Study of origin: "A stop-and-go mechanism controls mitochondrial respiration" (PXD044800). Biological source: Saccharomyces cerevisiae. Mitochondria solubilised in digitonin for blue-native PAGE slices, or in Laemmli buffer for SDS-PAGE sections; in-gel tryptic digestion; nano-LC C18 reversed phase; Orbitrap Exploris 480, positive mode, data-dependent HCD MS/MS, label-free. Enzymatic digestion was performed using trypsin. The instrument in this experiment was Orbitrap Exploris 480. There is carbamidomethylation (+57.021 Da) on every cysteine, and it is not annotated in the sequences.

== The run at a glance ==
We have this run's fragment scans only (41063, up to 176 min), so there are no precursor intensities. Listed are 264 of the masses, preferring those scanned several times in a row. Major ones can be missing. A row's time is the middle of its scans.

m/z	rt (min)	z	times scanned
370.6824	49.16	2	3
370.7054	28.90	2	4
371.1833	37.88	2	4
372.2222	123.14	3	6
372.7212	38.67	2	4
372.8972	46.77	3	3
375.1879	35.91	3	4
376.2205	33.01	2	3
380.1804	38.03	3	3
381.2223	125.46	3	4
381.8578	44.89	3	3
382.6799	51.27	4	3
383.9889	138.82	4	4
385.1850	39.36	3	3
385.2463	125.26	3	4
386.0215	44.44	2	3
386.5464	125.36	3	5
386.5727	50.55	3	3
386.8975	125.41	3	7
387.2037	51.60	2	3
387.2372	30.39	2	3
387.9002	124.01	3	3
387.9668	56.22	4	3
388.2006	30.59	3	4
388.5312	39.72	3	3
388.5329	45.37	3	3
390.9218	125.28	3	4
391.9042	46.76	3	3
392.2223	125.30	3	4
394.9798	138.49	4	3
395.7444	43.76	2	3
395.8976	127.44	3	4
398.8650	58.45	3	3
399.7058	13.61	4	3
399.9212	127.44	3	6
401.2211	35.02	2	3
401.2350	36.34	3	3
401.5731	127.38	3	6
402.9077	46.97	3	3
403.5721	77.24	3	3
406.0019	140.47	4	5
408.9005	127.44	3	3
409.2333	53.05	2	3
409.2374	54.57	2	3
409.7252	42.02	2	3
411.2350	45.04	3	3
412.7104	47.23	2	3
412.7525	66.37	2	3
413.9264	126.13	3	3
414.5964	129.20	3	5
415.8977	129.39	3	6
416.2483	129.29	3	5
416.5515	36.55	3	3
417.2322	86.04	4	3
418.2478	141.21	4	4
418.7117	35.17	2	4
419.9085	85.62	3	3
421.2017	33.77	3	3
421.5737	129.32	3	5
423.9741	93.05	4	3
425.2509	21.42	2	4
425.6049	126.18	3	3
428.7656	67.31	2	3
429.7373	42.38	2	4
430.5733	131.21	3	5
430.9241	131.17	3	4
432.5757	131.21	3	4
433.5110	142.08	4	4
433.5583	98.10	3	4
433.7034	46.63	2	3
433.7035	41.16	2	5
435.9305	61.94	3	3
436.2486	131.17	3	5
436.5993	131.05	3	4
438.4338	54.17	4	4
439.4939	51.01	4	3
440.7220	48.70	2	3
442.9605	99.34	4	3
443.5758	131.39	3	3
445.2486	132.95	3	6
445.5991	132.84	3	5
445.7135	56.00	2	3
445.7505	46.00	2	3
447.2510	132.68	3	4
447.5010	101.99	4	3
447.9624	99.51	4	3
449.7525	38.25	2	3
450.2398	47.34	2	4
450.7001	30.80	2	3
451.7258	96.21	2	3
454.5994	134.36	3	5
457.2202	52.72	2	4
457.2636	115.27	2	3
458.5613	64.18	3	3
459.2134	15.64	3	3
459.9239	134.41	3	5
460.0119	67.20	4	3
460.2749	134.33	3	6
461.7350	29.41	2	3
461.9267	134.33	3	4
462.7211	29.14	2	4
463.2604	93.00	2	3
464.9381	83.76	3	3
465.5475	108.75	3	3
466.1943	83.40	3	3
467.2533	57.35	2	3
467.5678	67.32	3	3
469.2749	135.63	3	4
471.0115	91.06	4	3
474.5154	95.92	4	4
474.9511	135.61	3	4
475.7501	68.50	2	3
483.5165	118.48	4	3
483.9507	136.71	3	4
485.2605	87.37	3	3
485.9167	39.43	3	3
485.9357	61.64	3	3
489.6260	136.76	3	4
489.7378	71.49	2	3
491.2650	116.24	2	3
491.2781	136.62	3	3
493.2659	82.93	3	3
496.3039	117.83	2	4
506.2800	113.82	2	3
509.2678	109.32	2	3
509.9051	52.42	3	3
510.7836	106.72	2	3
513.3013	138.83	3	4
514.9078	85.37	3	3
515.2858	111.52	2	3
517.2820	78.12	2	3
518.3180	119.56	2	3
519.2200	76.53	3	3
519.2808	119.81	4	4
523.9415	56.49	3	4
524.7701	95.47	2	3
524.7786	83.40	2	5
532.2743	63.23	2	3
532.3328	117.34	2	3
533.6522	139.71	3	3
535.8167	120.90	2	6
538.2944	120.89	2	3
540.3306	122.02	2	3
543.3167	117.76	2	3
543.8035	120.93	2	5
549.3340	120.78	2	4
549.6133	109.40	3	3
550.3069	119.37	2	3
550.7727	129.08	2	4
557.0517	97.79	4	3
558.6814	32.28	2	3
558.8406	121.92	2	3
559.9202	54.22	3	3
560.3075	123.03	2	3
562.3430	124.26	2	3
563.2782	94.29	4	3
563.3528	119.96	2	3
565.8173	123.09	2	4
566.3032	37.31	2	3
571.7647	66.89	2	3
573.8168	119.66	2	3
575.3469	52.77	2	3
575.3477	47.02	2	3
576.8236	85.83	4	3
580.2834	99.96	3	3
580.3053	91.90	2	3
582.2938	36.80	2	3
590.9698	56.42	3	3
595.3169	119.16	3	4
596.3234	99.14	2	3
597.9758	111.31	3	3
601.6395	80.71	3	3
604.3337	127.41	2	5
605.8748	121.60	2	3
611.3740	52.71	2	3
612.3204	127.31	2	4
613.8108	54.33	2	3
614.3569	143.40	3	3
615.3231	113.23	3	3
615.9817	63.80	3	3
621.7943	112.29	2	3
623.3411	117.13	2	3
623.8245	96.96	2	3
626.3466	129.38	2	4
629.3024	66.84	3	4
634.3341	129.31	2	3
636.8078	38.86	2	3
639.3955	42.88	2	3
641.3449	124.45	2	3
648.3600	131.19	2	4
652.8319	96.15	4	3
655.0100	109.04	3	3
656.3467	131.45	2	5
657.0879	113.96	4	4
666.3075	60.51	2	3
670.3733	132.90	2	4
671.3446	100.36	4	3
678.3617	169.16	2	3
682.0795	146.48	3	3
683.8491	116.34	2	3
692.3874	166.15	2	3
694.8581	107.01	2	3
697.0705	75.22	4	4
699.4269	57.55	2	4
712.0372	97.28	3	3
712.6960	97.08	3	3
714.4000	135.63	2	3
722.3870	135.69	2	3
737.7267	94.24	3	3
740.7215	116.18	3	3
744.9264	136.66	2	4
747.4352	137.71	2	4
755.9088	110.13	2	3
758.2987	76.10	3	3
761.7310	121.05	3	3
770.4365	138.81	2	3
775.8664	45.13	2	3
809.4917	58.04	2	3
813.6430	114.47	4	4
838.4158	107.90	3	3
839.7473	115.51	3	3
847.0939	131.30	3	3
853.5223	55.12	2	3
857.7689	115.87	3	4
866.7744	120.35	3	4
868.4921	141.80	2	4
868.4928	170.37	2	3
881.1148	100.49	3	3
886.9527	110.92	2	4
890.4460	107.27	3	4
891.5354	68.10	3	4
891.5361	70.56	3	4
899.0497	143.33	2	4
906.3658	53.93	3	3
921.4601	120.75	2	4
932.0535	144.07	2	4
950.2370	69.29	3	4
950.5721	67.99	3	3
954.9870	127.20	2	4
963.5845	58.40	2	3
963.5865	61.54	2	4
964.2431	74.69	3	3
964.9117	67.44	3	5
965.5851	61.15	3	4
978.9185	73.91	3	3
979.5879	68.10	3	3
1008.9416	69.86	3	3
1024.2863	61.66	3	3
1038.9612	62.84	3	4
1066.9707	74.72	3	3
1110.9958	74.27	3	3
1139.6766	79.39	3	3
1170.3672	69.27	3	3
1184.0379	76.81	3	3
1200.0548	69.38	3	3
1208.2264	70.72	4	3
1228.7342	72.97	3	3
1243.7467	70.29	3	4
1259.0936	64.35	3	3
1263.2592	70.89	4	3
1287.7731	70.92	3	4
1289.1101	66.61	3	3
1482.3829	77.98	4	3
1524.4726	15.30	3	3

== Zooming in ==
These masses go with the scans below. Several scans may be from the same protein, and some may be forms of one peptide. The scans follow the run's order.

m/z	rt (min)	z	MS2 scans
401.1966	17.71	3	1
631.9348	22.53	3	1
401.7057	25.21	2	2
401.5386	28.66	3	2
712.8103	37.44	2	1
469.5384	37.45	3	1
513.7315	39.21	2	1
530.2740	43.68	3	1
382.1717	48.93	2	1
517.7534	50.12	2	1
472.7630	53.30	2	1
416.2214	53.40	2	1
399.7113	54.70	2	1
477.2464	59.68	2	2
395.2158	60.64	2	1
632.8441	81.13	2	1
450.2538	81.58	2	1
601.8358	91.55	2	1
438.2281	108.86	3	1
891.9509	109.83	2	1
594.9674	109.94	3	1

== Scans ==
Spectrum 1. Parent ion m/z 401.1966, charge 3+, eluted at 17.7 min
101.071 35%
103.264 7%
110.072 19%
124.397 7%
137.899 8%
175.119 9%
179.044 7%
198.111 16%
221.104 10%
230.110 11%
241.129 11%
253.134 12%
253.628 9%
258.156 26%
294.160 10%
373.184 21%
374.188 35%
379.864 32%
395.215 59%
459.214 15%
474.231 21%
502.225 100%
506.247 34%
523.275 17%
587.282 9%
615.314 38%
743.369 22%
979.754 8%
Sequence: TRDEIQHM(ox)R
Chance of being right: 99%
Annotated peaks: 101.071: immonium Q; 110.072: immonium H; 175.119: y1; 198.111: y3-CH4SO++; 230.110: y3++; 241.129: b2-NH3; 258.156: b2; 373.184: b3; 379.864: parent-CH4SO+++; 395.215: y3-CH4SO; 459.214: y3; 474.231: a4; 502.225: b4; 523.275: y4-CH4SO; 615.314: b5; 743.369: b6

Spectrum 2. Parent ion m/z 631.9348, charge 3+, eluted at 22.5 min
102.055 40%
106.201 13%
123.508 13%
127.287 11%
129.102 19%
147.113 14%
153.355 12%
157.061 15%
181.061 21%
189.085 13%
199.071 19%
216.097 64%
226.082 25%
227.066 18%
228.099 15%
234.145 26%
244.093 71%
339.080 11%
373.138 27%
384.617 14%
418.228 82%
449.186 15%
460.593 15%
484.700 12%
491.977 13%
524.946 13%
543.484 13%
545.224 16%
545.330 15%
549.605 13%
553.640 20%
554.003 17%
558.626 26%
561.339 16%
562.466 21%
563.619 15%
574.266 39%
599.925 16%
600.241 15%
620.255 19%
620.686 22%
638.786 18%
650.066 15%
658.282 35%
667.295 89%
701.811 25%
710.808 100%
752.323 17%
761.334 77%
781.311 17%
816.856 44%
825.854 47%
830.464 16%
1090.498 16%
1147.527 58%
Sequence: NEETSGEGGEDKNEPSSK
Chance of being right: 99%
Annotated peaks: 102.055: immonium E; 129.102: y1-H2O; 147.113: y1; 189.085: int. TS; 216.097: a2; 226.082: b2-H2O; 227.066: b2-NH3; 234.145: y2; 244.093: b2; 373.138: b3; 418.228: y4; 574.266: y11++; 638.786: y12++; 658.282: y13-H2O++; 667.295: y13++; 701.811: y14-H2O++; 710.808: y14++; 752.323: y15-H2O++; 761.334: y15++; 816.856: y16-H2O++; 825.854: y16++; 1090.498: y10; 1147.527: y11

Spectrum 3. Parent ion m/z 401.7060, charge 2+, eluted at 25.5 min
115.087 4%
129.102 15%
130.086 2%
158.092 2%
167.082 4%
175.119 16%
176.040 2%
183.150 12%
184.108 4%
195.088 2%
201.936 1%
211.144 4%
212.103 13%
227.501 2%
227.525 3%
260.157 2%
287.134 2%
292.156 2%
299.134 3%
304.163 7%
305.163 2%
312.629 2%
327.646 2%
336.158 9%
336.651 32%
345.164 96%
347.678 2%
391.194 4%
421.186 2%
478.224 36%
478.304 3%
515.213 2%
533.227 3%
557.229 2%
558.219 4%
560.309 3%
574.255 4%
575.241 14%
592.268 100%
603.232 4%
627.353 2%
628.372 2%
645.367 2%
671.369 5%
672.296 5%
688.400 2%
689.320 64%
Sequence: LPNSSER
Chance of being right: 99%
Annotated peaks: 158.092: y1-NH3; 175.119: y1; 183.150: a2; 184.108: int. PN-CO; 211.144: b2; 212.103: int. PN; 287.134: y2-NH3; 299.134: int. PNS; 304.163: y2; 336.158: y6-H2O++; 336.651: y6-NH3++; 345.164: y6++; 391.194: y3; 478.224: y4; 574.255: y5-H2O; 575.241: y5-NH3; 592.268: y5; 672.296: y6-NH3; 689.320: y6

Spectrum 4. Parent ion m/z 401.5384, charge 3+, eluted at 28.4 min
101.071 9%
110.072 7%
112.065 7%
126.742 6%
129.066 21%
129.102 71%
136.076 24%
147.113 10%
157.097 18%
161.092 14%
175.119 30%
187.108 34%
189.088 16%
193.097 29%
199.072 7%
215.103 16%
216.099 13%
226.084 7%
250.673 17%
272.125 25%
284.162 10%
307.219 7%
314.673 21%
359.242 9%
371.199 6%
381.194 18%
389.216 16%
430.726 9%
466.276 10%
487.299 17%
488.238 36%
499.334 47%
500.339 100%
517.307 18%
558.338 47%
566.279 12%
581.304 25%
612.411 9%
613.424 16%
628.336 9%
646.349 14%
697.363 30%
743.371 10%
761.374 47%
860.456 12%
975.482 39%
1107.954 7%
Sequence: AGVDVDEKGQGK
Chance of being right: 99%
Annotated peaks: 101.071: a2; 129.066: b2; 129.102: y1-H2O; 147.113: y1; 187.108: y2-NH3; 272.125: int. GVD; 314.673: y6-H2O++; 381.194: y7++; 389.216: y4; 430.726: y8++; 488.238: y9++; 517.307: y5; 566.279: y11++; 628.336: y6-H2O; 646.349: y6; 743.371: y7-H2O; 761.374: y7; 860.456: y8; 975.482: y9

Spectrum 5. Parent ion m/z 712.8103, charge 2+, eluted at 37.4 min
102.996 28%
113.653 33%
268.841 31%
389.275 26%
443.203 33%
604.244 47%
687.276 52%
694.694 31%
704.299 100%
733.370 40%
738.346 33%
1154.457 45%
Sequence: NRGDEDAGSFSNR
Chance of being right: 90%
Annotated peaks: 443.203: b4; 687.276: b6; 704.299: parent-NH3++; 738.346: y7; 1154.457: y11

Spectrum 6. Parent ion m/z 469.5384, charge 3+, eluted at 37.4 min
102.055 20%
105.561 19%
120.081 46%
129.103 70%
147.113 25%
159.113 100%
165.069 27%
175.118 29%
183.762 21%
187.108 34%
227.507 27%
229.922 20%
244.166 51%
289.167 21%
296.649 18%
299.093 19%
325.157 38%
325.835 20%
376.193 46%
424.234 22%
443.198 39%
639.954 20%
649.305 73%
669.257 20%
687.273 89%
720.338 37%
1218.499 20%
Compared with scan 5, this peptide measures about 18.01 Da lighter. Shared peaks include scan 5's b4 and b6. Moved by the same mass: scan 5's y7 to 720.338.
Sequence: NRGDEDAGS(-h2o)FSNR
Chance of being right: 85%
Not ruled out: anything else (prob. 15%)
Annotated peaks: 102.055: immonium E; 120.081: immonium F; 175.118: y1; 289.167: y2; 296.649: y5++; 325.157: y6++; 376.193: y3; 443.198: b4; 649.305: y6; 669.257: b6-H2O; 687.273: b6; 720.338: y7

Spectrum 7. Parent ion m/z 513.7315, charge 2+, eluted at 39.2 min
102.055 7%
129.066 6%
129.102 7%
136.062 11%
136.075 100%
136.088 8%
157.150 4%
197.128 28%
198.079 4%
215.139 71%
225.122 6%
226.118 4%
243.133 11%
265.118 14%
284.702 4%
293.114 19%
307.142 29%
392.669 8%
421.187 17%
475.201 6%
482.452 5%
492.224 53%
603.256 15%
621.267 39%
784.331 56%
Sequence: EIYEANCK
Chance of being right: 99%
Annotated peaks: 102.055: a1; 129.102: y1-H2O; 136.075: immonium Y; 215.139: a2; 225.122: b2-H2O; 243.133: b2; 265.118: int. YE-CO; 293.114: int. YE; 307.142: y2; 392.669: y6++; 421.187: y3; 475.201: y4-NH3; 492.224: y4; 603.256: y5-H2O; 621.267: y5; 784.331: y6

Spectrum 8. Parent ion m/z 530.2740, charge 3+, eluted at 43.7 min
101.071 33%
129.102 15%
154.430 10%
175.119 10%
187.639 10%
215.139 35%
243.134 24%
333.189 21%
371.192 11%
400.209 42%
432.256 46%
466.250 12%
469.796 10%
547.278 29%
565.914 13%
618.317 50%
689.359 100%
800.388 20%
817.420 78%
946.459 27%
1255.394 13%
Sequence: unassigned

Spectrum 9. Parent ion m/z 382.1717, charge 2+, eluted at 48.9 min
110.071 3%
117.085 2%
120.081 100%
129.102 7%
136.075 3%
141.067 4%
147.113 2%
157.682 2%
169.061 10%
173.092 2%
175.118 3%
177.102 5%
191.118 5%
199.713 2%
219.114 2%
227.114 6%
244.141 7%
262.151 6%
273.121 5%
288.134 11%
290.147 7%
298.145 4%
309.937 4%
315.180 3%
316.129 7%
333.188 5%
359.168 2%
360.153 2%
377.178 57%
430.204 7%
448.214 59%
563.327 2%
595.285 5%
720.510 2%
Sequence: (pyro)-QGFASRD
Chance of being right: 95%
Annotated peaks: 120.081: immonium F; 141.067: a2; 169.061: b2; 191.118: int. FA-CO; 219.114: int. FA; 244.141: int. SR; 273.121: y2-NH3; 288.134: a3; 290.147: y2; 298.145: y5++; 315.180: int. ASR; 316.129: b3; 359.168: y3-H2O; 360.153: y3-NH3; 377.178: y3; 430.204: y4-H2O; 448.214: y4; 595.285: y5

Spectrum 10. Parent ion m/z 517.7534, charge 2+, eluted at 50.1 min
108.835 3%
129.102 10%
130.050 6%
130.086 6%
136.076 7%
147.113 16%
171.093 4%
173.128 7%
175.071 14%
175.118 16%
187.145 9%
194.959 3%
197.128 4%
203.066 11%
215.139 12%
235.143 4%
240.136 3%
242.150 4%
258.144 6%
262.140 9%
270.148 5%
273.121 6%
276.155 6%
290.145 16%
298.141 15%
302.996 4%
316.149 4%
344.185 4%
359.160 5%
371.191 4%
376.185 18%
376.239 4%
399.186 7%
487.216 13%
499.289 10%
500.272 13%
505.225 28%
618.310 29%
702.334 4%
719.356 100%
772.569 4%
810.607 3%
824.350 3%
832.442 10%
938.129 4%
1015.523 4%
Sequence: DSITIENDK
Chance of being right: 99%
Annotated peaks: 129.102: y1-H2O; 130.086: y1-NH3; 147.113: y1; 175.071: a2; 187.145: int. IT-CO; 197.128: int. IT-H2O; 203.066: b2; 215.139: int. IT; 262.140: y2; 298.141: b3-H2O; 316.149: b3; 359.160: y3-NH3; 376.185: y3; 399.186: b4-H2O; 487.216: y4-H2O; 505.225: y4; 618.310: y5; 702.334: y6-NH3; 719.356: y6; 832.442: y7

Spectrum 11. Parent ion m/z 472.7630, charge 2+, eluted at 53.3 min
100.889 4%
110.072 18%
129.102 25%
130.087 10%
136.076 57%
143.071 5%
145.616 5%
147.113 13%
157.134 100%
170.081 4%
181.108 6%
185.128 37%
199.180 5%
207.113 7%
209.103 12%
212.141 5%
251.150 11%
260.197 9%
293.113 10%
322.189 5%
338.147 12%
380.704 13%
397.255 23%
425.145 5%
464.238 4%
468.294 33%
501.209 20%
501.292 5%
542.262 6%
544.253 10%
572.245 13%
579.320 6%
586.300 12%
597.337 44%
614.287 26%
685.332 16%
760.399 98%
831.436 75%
Sequence: LAYEAHLK
Chance of being right: 99%
Annotated peaks: 110.072: immonium H; 129.102: y1-H2O; 130.087: y1-NH3; 136.076: immonium Y; 147.113: y1; 157.134: a2; 181.108: int. AH-CO; 185.128: b2; 209.103: int. AH; 251.150: int. HL; 260.197: y2; 293.113: int. YE; 322.189: int. AHL; 338.147: int. EAH; 380.704: y6++; 397.255: y3; 468.294: y4; 501.209: int. YEAH; 579.320: y5-H2O; 597.337: y5; 685.332: b6; 760.399: y6; 831.436: y7

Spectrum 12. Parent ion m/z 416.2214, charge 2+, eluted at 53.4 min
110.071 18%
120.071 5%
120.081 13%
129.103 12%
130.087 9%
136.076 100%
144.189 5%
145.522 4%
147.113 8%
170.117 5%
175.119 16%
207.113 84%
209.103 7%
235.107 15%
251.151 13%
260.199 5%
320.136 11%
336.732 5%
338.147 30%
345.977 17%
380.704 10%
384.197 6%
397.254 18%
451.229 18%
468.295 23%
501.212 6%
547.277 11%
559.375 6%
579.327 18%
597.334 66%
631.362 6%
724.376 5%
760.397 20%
Relative to scan 11, the neutral mass is about 113.08 Da lighter. Shared peaks include that scan's y1, y2, y3, y4, y5, y6 and y6++.
Sequence: AYEAHLK
Chance of being right: 99%
Annotated peaks: 110.071: immonium H; 129.103: y1-H2O; 130.087: y1-NH3; 136.076: immonium Y; 147.113: y1; 207.113: a2; 209.103: int. AH; 235.107: b2; 251.151: int. HL; 260.199: y2; 320.136: int. EAH-H2O; 338.147: int. EAH; 380.704: y6++; 397.254: y3; 451.229: int. EAHL; 468.295: y4; 501.212: int. YEAH; 579.327: y5-H2O; 597.334: y5; 760.397: y6

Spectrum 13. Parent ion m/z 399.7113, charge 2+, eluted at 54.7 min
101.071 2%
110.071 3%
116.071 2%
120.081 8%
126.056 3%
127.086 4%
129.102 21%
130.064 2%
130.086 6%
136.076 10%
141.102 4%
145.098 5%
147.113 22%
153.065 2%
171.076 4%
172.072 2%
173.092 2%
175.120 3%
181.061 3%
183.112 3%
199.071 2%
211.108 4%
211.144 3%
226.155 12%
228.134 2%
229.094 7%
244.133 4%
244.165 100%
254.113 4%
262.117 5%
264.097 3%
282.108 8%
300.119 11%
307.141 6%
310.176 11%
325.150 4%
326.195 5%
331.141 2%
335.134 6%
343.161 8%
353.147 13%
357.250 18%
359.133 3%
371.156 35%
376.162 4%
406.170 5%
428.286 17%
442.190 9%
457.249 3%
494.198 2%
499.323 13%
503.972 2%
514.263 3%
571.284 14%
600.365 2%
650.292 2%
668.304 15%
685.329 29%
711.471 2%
Sequence: INGGFYK
Chance of being right: 99%
Annotated peaks: 120.081: immonium F; 129.102: y1-H2O; 130.086: y1-NH3; 136.076: immonium Y; 147.113: y1; 211.108: b2-NH3; 228.134: b2; 229.094: int. NGG; 262.117: int. GGF; 310.176: y2; 325.150: b4-NH3; 376.162: int. NGGF; 514.263: y4; 571.284: y5; 668.304: y6-NH3; 685.329: y6

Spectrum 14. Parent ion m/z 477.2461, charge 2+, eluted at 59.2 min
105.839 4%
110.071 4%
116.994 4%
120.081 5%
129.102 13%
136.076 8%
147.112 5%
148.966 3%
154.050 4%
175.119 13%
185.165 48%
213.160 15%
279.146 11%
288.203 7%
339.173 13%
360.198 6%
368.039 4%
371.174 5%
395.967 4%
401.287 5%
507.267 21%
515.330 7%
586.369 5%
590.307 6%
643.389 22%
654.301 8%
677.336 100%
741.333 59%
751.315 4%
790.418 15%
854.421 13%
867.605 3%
Sequence: VLSM(ox)FNAR
Chance of being right: 99%
Annotated peaks: 120.081: immonium F; 175.119: y1; 185.165: a2; 213.160: b2; 339.173: y6-CH4SO++; 360.198: y3; 371.174: y6++; 507.267: y4; 590.307: y5-CH4SO; 654.301: y5; 677.336: y6-CH4SO; 741.333: y6; 790.418: y7-CH4SO; 854.421: y7

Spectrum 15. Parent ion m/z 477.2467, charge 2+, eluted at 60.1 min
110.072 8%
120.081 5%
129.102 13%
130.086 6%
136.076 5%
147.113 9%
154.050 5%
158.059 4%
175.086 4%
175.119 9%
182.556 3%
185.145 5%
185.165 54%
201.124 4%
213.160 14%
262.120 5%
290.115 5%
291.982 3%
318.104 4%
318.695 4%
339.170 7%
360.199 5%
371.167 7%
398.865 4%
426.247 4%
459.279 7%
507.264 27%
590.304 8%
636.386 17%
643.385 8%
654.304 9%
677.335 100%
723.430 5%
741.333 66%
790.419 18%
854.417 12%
Same precursor as scan 14. Recurring here: that scan's b2, y1, y3, y4, y5, y6, y6++ and y7.
Sequence: VLSM(ox)FNAR
Chance of being right: 99%
Annotated peaks: 120.081: immonium F; 175.119: y1; 185.165: a2; 201.124: int. LS; 213.160: b2; 262.120: int. FN; 339.170: y6-CH4SO++; 360.199: y3; 371.167: y6++; 507.264: y4; 590.304: y5-CH4SO; 654.304: y5; 677.335: y6-CH4SO; 741.333: y6; 790.419: y7-CH4SO; 854.417: y7

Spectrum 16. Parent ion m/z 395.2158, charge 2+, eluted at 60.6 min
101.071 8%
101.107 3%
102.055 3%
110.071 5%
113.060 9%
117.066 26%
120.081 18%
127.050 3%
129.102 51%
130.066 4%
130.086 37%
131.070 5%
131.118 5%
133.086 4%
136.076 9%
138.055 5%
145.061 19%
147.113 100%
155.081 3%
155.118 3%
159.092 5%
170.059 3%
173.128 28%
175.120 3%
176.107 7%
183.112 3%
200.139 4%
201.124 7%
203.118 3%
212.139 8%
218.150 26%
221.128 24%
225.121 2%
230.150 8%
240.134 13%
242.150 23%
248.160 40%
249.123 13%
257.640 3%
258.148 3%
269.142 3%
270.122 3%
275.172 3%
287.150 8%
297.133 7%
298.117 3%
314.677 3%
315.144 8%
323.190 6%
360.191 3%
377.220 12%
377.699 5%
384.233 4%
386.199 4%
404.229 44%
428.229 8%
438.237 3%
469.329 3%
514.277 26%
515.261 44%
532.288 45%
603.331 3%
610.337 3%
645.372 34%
Sequence: GSLQWAK
Chance of being right: 99%
Annotated peaks: 101.071: immonium Q; 101.107: immonium K; 117.066: a2; 127.050: b2-H2O; 129.102: y1-H2O; 130.086: y1-NH3; 145.061: b2; 147.113: y1; 159.092: immonium W; 200.139: y2-H2O; 201.124: y2-NH3; 218.150: y2; 230.150: a3; 240.134: b3-H2O; 242.150: int. LQ; 258.148: b3; 287.150: int. QW-CO; 314.677: y5-NH3++; 315.144: int. QW; 323.190: y5++; 404.229: y3; 428.229: int. LQW; 514.277: y4-H2O; 515.261: y4-NH3; 532.288: y4; 645.372: y5

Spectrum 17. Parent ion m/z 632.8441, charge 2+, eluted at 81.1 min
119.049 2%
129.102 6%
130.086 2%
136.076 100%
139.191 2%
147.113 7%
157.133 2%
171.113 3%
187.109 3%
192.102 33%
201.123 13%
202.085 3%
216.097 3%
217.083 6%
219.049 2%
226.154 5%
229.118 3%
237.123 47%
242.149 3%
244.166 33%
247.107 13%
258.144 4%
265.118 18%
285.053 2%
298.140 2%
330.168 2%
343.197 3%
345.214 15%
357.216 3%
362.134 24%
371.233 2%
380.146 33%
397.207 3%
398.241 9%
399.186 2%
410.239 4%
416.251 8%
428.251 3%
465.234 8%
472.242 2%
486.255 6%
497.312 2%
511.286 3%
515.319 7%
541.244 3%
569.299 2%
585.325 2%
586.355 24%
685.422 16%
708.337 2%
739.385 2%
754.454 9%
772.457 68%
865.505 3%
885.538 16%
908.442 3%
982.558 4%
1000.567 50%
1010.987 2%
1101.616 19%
Sequence: YTDDKVSVIPK
Chance of being right: 99%
Annotated peaks: 129.102: y1-H2O; 130.086: y1-NH3; 136.076: immonium Y; 147.113: y1; 187.109: int. VS; 217.083: int. TD; 226.154: y2-H2O; 237.123: a2; 244.166: y2; 247.107: b2-H2O; 265.118: b2; 343.197: int. DKV; 362.134: b3-H2O; 380.146: b3; 885.538: y8; 908.442: b8; 982.558: y9-H2O; 1000.567: y9; 1101.616: y10

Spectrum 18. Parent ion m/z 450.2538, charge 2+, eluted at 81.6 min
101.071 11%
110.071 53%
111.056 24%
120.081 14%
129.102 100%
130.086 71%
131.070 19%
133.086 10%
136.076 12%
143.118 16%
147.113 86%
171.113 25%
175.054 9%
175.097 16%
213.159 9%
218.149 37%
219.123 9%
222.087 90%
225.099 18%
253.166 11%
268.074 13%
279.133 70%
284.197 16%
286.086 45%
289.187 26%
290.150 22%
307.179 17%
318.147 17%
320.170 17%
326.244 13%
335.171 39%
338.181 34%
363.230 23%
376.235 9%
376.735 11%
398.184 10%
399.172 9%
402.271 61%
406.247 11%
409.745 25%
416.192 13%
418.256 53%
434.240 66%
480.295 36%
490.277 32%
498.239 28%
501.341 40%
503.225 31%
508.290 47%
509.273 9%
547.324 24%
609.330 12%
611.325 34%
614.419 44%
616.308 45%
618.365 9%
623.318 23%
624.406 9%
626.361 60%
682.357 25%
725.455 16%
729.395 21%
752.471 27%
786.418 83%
Sequence: IGIISHPY
Chance of being right: 99%
Annotated peaks: 110.071: immonium H; 136.076: immonium Y; 143.118: a2; 171.113: b2; 279.133: y2; 284.197: b3; 320.170: int. ISH-H2O; 338.181: int. ISH; 398.184: y3-H2O; 416.192: y3; 503.225: y4; 616.308: y5; 729.395: y6; 786.418: y7

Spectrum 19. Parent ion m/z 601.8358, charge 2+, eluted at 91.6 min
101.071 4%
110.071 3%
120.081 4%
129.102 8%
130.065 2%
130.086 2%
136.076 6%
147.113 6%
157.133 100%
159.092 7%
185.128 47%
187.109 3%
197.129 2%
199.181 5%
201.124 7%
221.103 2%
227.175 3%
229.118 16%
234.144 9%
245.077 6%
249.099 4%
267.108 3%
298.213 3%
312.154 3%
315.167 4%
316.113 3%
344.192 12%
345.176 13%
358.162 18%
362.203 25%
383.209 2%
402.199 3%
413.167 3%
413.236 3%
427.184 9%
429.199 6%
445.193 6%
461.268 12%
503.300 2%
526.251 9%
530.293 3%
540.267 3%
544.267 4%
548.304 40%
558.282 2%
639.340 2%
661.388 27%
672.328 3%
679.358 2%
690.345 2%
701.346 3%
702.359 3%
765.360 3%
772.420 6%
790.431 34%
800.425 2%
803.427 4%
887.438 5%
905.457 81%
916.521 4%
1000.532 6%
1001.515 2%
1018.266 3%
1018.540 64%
Sequence: AIIDELSVQSK
Chance of being right: 99%
Annotated peaks: 101.071: immonium Q; 129.102: y1-H2O; 130.086: y1-NH3; 147.113: y1; 157.133: a2; 185.128: b2; 187.109: int. SV; 199.181: int. II-CO; 201.124: int. LS; 227.175: int. II; 229.118: int. ID; 234.144: y2; 245.077: int. DE; 298.213: b3; 315.167: int. SVQ; 344.192: y3-H2O; 345.176: y3-NH3; 358.162: int. IDE; 362.203: y3; 402.199: int. SVQS; 413.236: b4; 445.193: int. DELS; 461.268: y4; 530.293: y5-H2O; 548.304: y5; 661.388: y6; 772.420: y7-H2O; 790.431: y7; 887.438: y8-H2O; 905.457: y8; 1000.532: y9-H2O; 1001.515: y9-NH3; 1018.540: y9

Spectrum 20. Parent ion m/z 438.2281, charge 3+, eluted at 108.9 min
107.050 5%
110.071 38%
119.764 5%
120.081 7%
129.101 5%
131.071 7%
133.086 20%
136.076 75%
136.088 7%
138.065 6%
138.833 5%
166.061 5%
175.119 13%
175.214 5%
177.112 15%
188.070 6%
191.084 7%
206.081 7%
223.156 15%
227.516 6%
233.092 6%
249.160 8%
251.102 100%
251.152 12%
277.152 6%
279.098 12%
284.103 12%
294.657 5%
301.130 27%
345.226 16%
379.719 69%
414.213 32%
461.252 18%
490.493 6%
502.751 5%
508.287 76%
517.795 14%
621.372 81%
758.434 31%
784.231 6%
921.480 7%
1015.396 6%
Sequence: DYLYHIYGLR
Chance of being right: 99%
Annotated peaks: 110.071: immonium H; 136.076: immonium Y; 175.119: y1; 223.156: int. HI-CO; 249.160: int. YL-CO; 251.102: a2; 251.152: int. HI; 277.152: int. YL; 279.098: b2; 301.130: int. YH; 345.226: y3; 379.719: y6++; 414.213: int. LYH; 461.252: y7++; 508.287: y4; 517.795: y8++; 621.372: y5; 758.434: y6

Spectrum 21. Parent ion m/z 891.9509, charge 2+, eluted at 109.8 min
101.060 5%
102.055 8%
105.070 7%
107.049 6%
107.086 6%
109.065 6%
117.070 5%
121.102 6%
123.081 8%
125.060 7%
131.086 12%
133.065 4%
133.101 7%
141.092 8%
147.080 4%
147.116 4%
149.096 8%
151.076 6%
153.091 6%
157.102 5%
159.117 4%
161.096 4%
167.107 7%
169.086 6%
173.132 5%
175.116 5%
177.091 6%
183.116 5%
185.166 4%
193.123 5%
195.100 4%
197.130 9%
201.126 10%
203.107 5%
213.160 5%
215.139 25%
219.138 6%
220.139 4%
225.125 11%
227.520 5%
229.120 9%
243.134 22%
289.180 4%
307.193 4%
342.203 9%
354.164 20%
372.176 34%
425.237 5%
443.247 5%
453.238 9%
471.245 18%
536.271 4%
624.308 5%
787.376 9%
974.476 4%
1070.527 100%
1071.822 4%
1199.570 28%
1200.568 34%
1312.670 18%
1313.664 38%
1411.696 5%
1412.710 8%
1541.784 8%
Sequence: EIEVLEPSVYAQSYR
Chance of being right: 99%
Annotated peaks: 102.055: a1; 175.116: y1; 185.166: int. VL-CO; 213.160: int. VL; 215.139: a2; 225.125: b2-H2O; 229.120: int. EV; 243.134: b2; 342.203: int. IEV; 354.164: b3-H2O; 372.176: b3; 443.247: a4; 453.238: b4-H2O; 471.245: b4; 624.308: y5; 787.376: y6; 1070.527: y9; 1199.570: y10; 1200.568: y10 M+1; 1312.670: y11

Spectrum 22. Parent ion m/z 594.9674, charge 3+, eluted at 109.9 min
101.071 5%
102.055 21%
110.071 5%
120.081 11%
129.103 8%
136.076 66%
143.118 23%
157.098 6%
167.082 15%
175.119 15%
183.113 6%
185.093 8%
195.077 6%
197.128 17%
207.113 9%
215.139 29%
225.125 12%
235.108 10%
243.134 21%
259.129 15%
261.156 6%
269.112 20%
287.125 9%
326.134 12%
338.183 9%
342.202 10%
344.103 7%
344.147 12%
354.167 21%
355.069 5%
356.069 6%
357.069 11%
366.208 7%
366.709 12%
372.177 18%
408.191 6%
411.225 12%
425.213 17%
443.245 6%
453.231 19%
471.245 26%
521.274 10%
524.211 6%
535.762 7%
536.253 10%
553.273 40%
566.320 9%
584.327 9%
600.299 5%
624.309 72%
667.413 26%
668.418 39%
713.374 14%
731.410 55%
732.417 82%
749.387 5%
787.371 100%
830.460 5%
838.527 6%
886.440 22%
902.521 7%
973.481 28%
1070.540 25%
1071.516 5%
Same neutral mass as scan 21, at another charge and at about the same time. Shared peaks include scan 21's b2, b3, b4, y1, y5, y6 and y9.
Sequence: EIEVLEPSVYAQSYR
Chance of being right: 99%
Annotated peaks: 101.071: immonium Q; 102.055: a1; 136.076: immonium Y; 157.098: int. PS-CO; 167.082: int. PS-H2O; 175.119: y1; 185.093: int. PS; 207.113: int. YA-CO; 215.139: a2; 225.125: b2-H2O; 235.108: int. YA; 243.134: b2; 338.183: y2; 342.202: int. IEV; 354.167: b3-H2O; 372.177: b3; 408.191: y3-NH3; 425.213: y3; 453.231: b4-H2O; 471.245: b4; 535.762: y9++; 536.253: y4-NH3; 553.273: y4; 566.320: b5-H2O; 584.327: b5; 600.299: y10++; 624.309: y5; 713.374: b6; 787.371: y6; 886.440: y7; 973.481: y8; 1070.540: y9

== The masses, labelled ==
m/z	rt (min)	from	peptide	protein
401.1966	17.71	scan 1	TRDEIQHM(ox)R	PDA1
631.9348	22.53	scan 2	NEETSGEGGEDKNEPSSK	TIM50
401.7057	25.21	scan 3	LPNSSER	MRPL22
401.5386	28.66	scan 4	AGVDVDEKGQGK	TIM50
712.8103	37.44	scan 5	NRGDEDAGSFSNR	MRPL22
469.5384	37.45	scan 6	NRGDEDAGS(-h2o)FSNR	MRPL22
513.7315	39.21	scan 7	EIYEANCK	MRPL22
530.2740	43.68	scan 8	unassigned	-
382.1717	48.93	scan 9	(pyro)-QGFASRD	PDA1
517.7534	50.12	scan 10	DSITIENDK	MRPL22
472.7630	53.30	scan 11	LAYEAHLK	MRPL22
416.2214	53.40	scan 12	AYEAHLK	MRPL22
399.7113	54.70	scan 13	INGGFYK	MRPL22
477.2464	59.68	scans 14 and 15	VLSM(ox)FNAR	ADY2 (or a close relative)
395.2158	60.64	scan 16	GSLQWAK	SHY1
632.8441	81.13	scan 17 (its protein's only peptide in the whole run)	YTDDKVSVIPK	YNL165W (rests on one peptide)
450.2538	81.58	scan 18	IGIISHPY	MRPL22
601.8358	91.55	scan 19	AIIDELSVQSK	RSM23
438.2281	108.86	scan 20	DYLYHIYGLR	MRP20
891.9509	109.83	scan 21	EIEVLEPSVYAQSYR	MRPL22
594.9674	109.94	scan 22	EIEVLEPSVYAQSYR	MRPL22

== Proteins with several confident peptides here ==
- Scans 1 and 9: 2 peptides of Pyruvate dehydrogenase E1 component subunit alpha, mitochondrial (PDA1, P16387). These scans cover residues 323-331 and 414-420 of its 420 residues.
- Scans 2 and 4: 2 peptides of Mitochondrial import inner membrane translocase subunit TIM50 (TIM50, Q02776). These scans cover residues 64-93 of its 476 residues.
- Scans 3, 5, 6, 7, 10, 11, 12, 13, 18, 21 and 22: 9 peptides of Large ribosomal subunit protein uL22m (MRPL22, P53881). These scans cover residues 55-67, 84-92, 119-133, 140-146, 155-169, 253-260 and 277-284 of its 309 residues.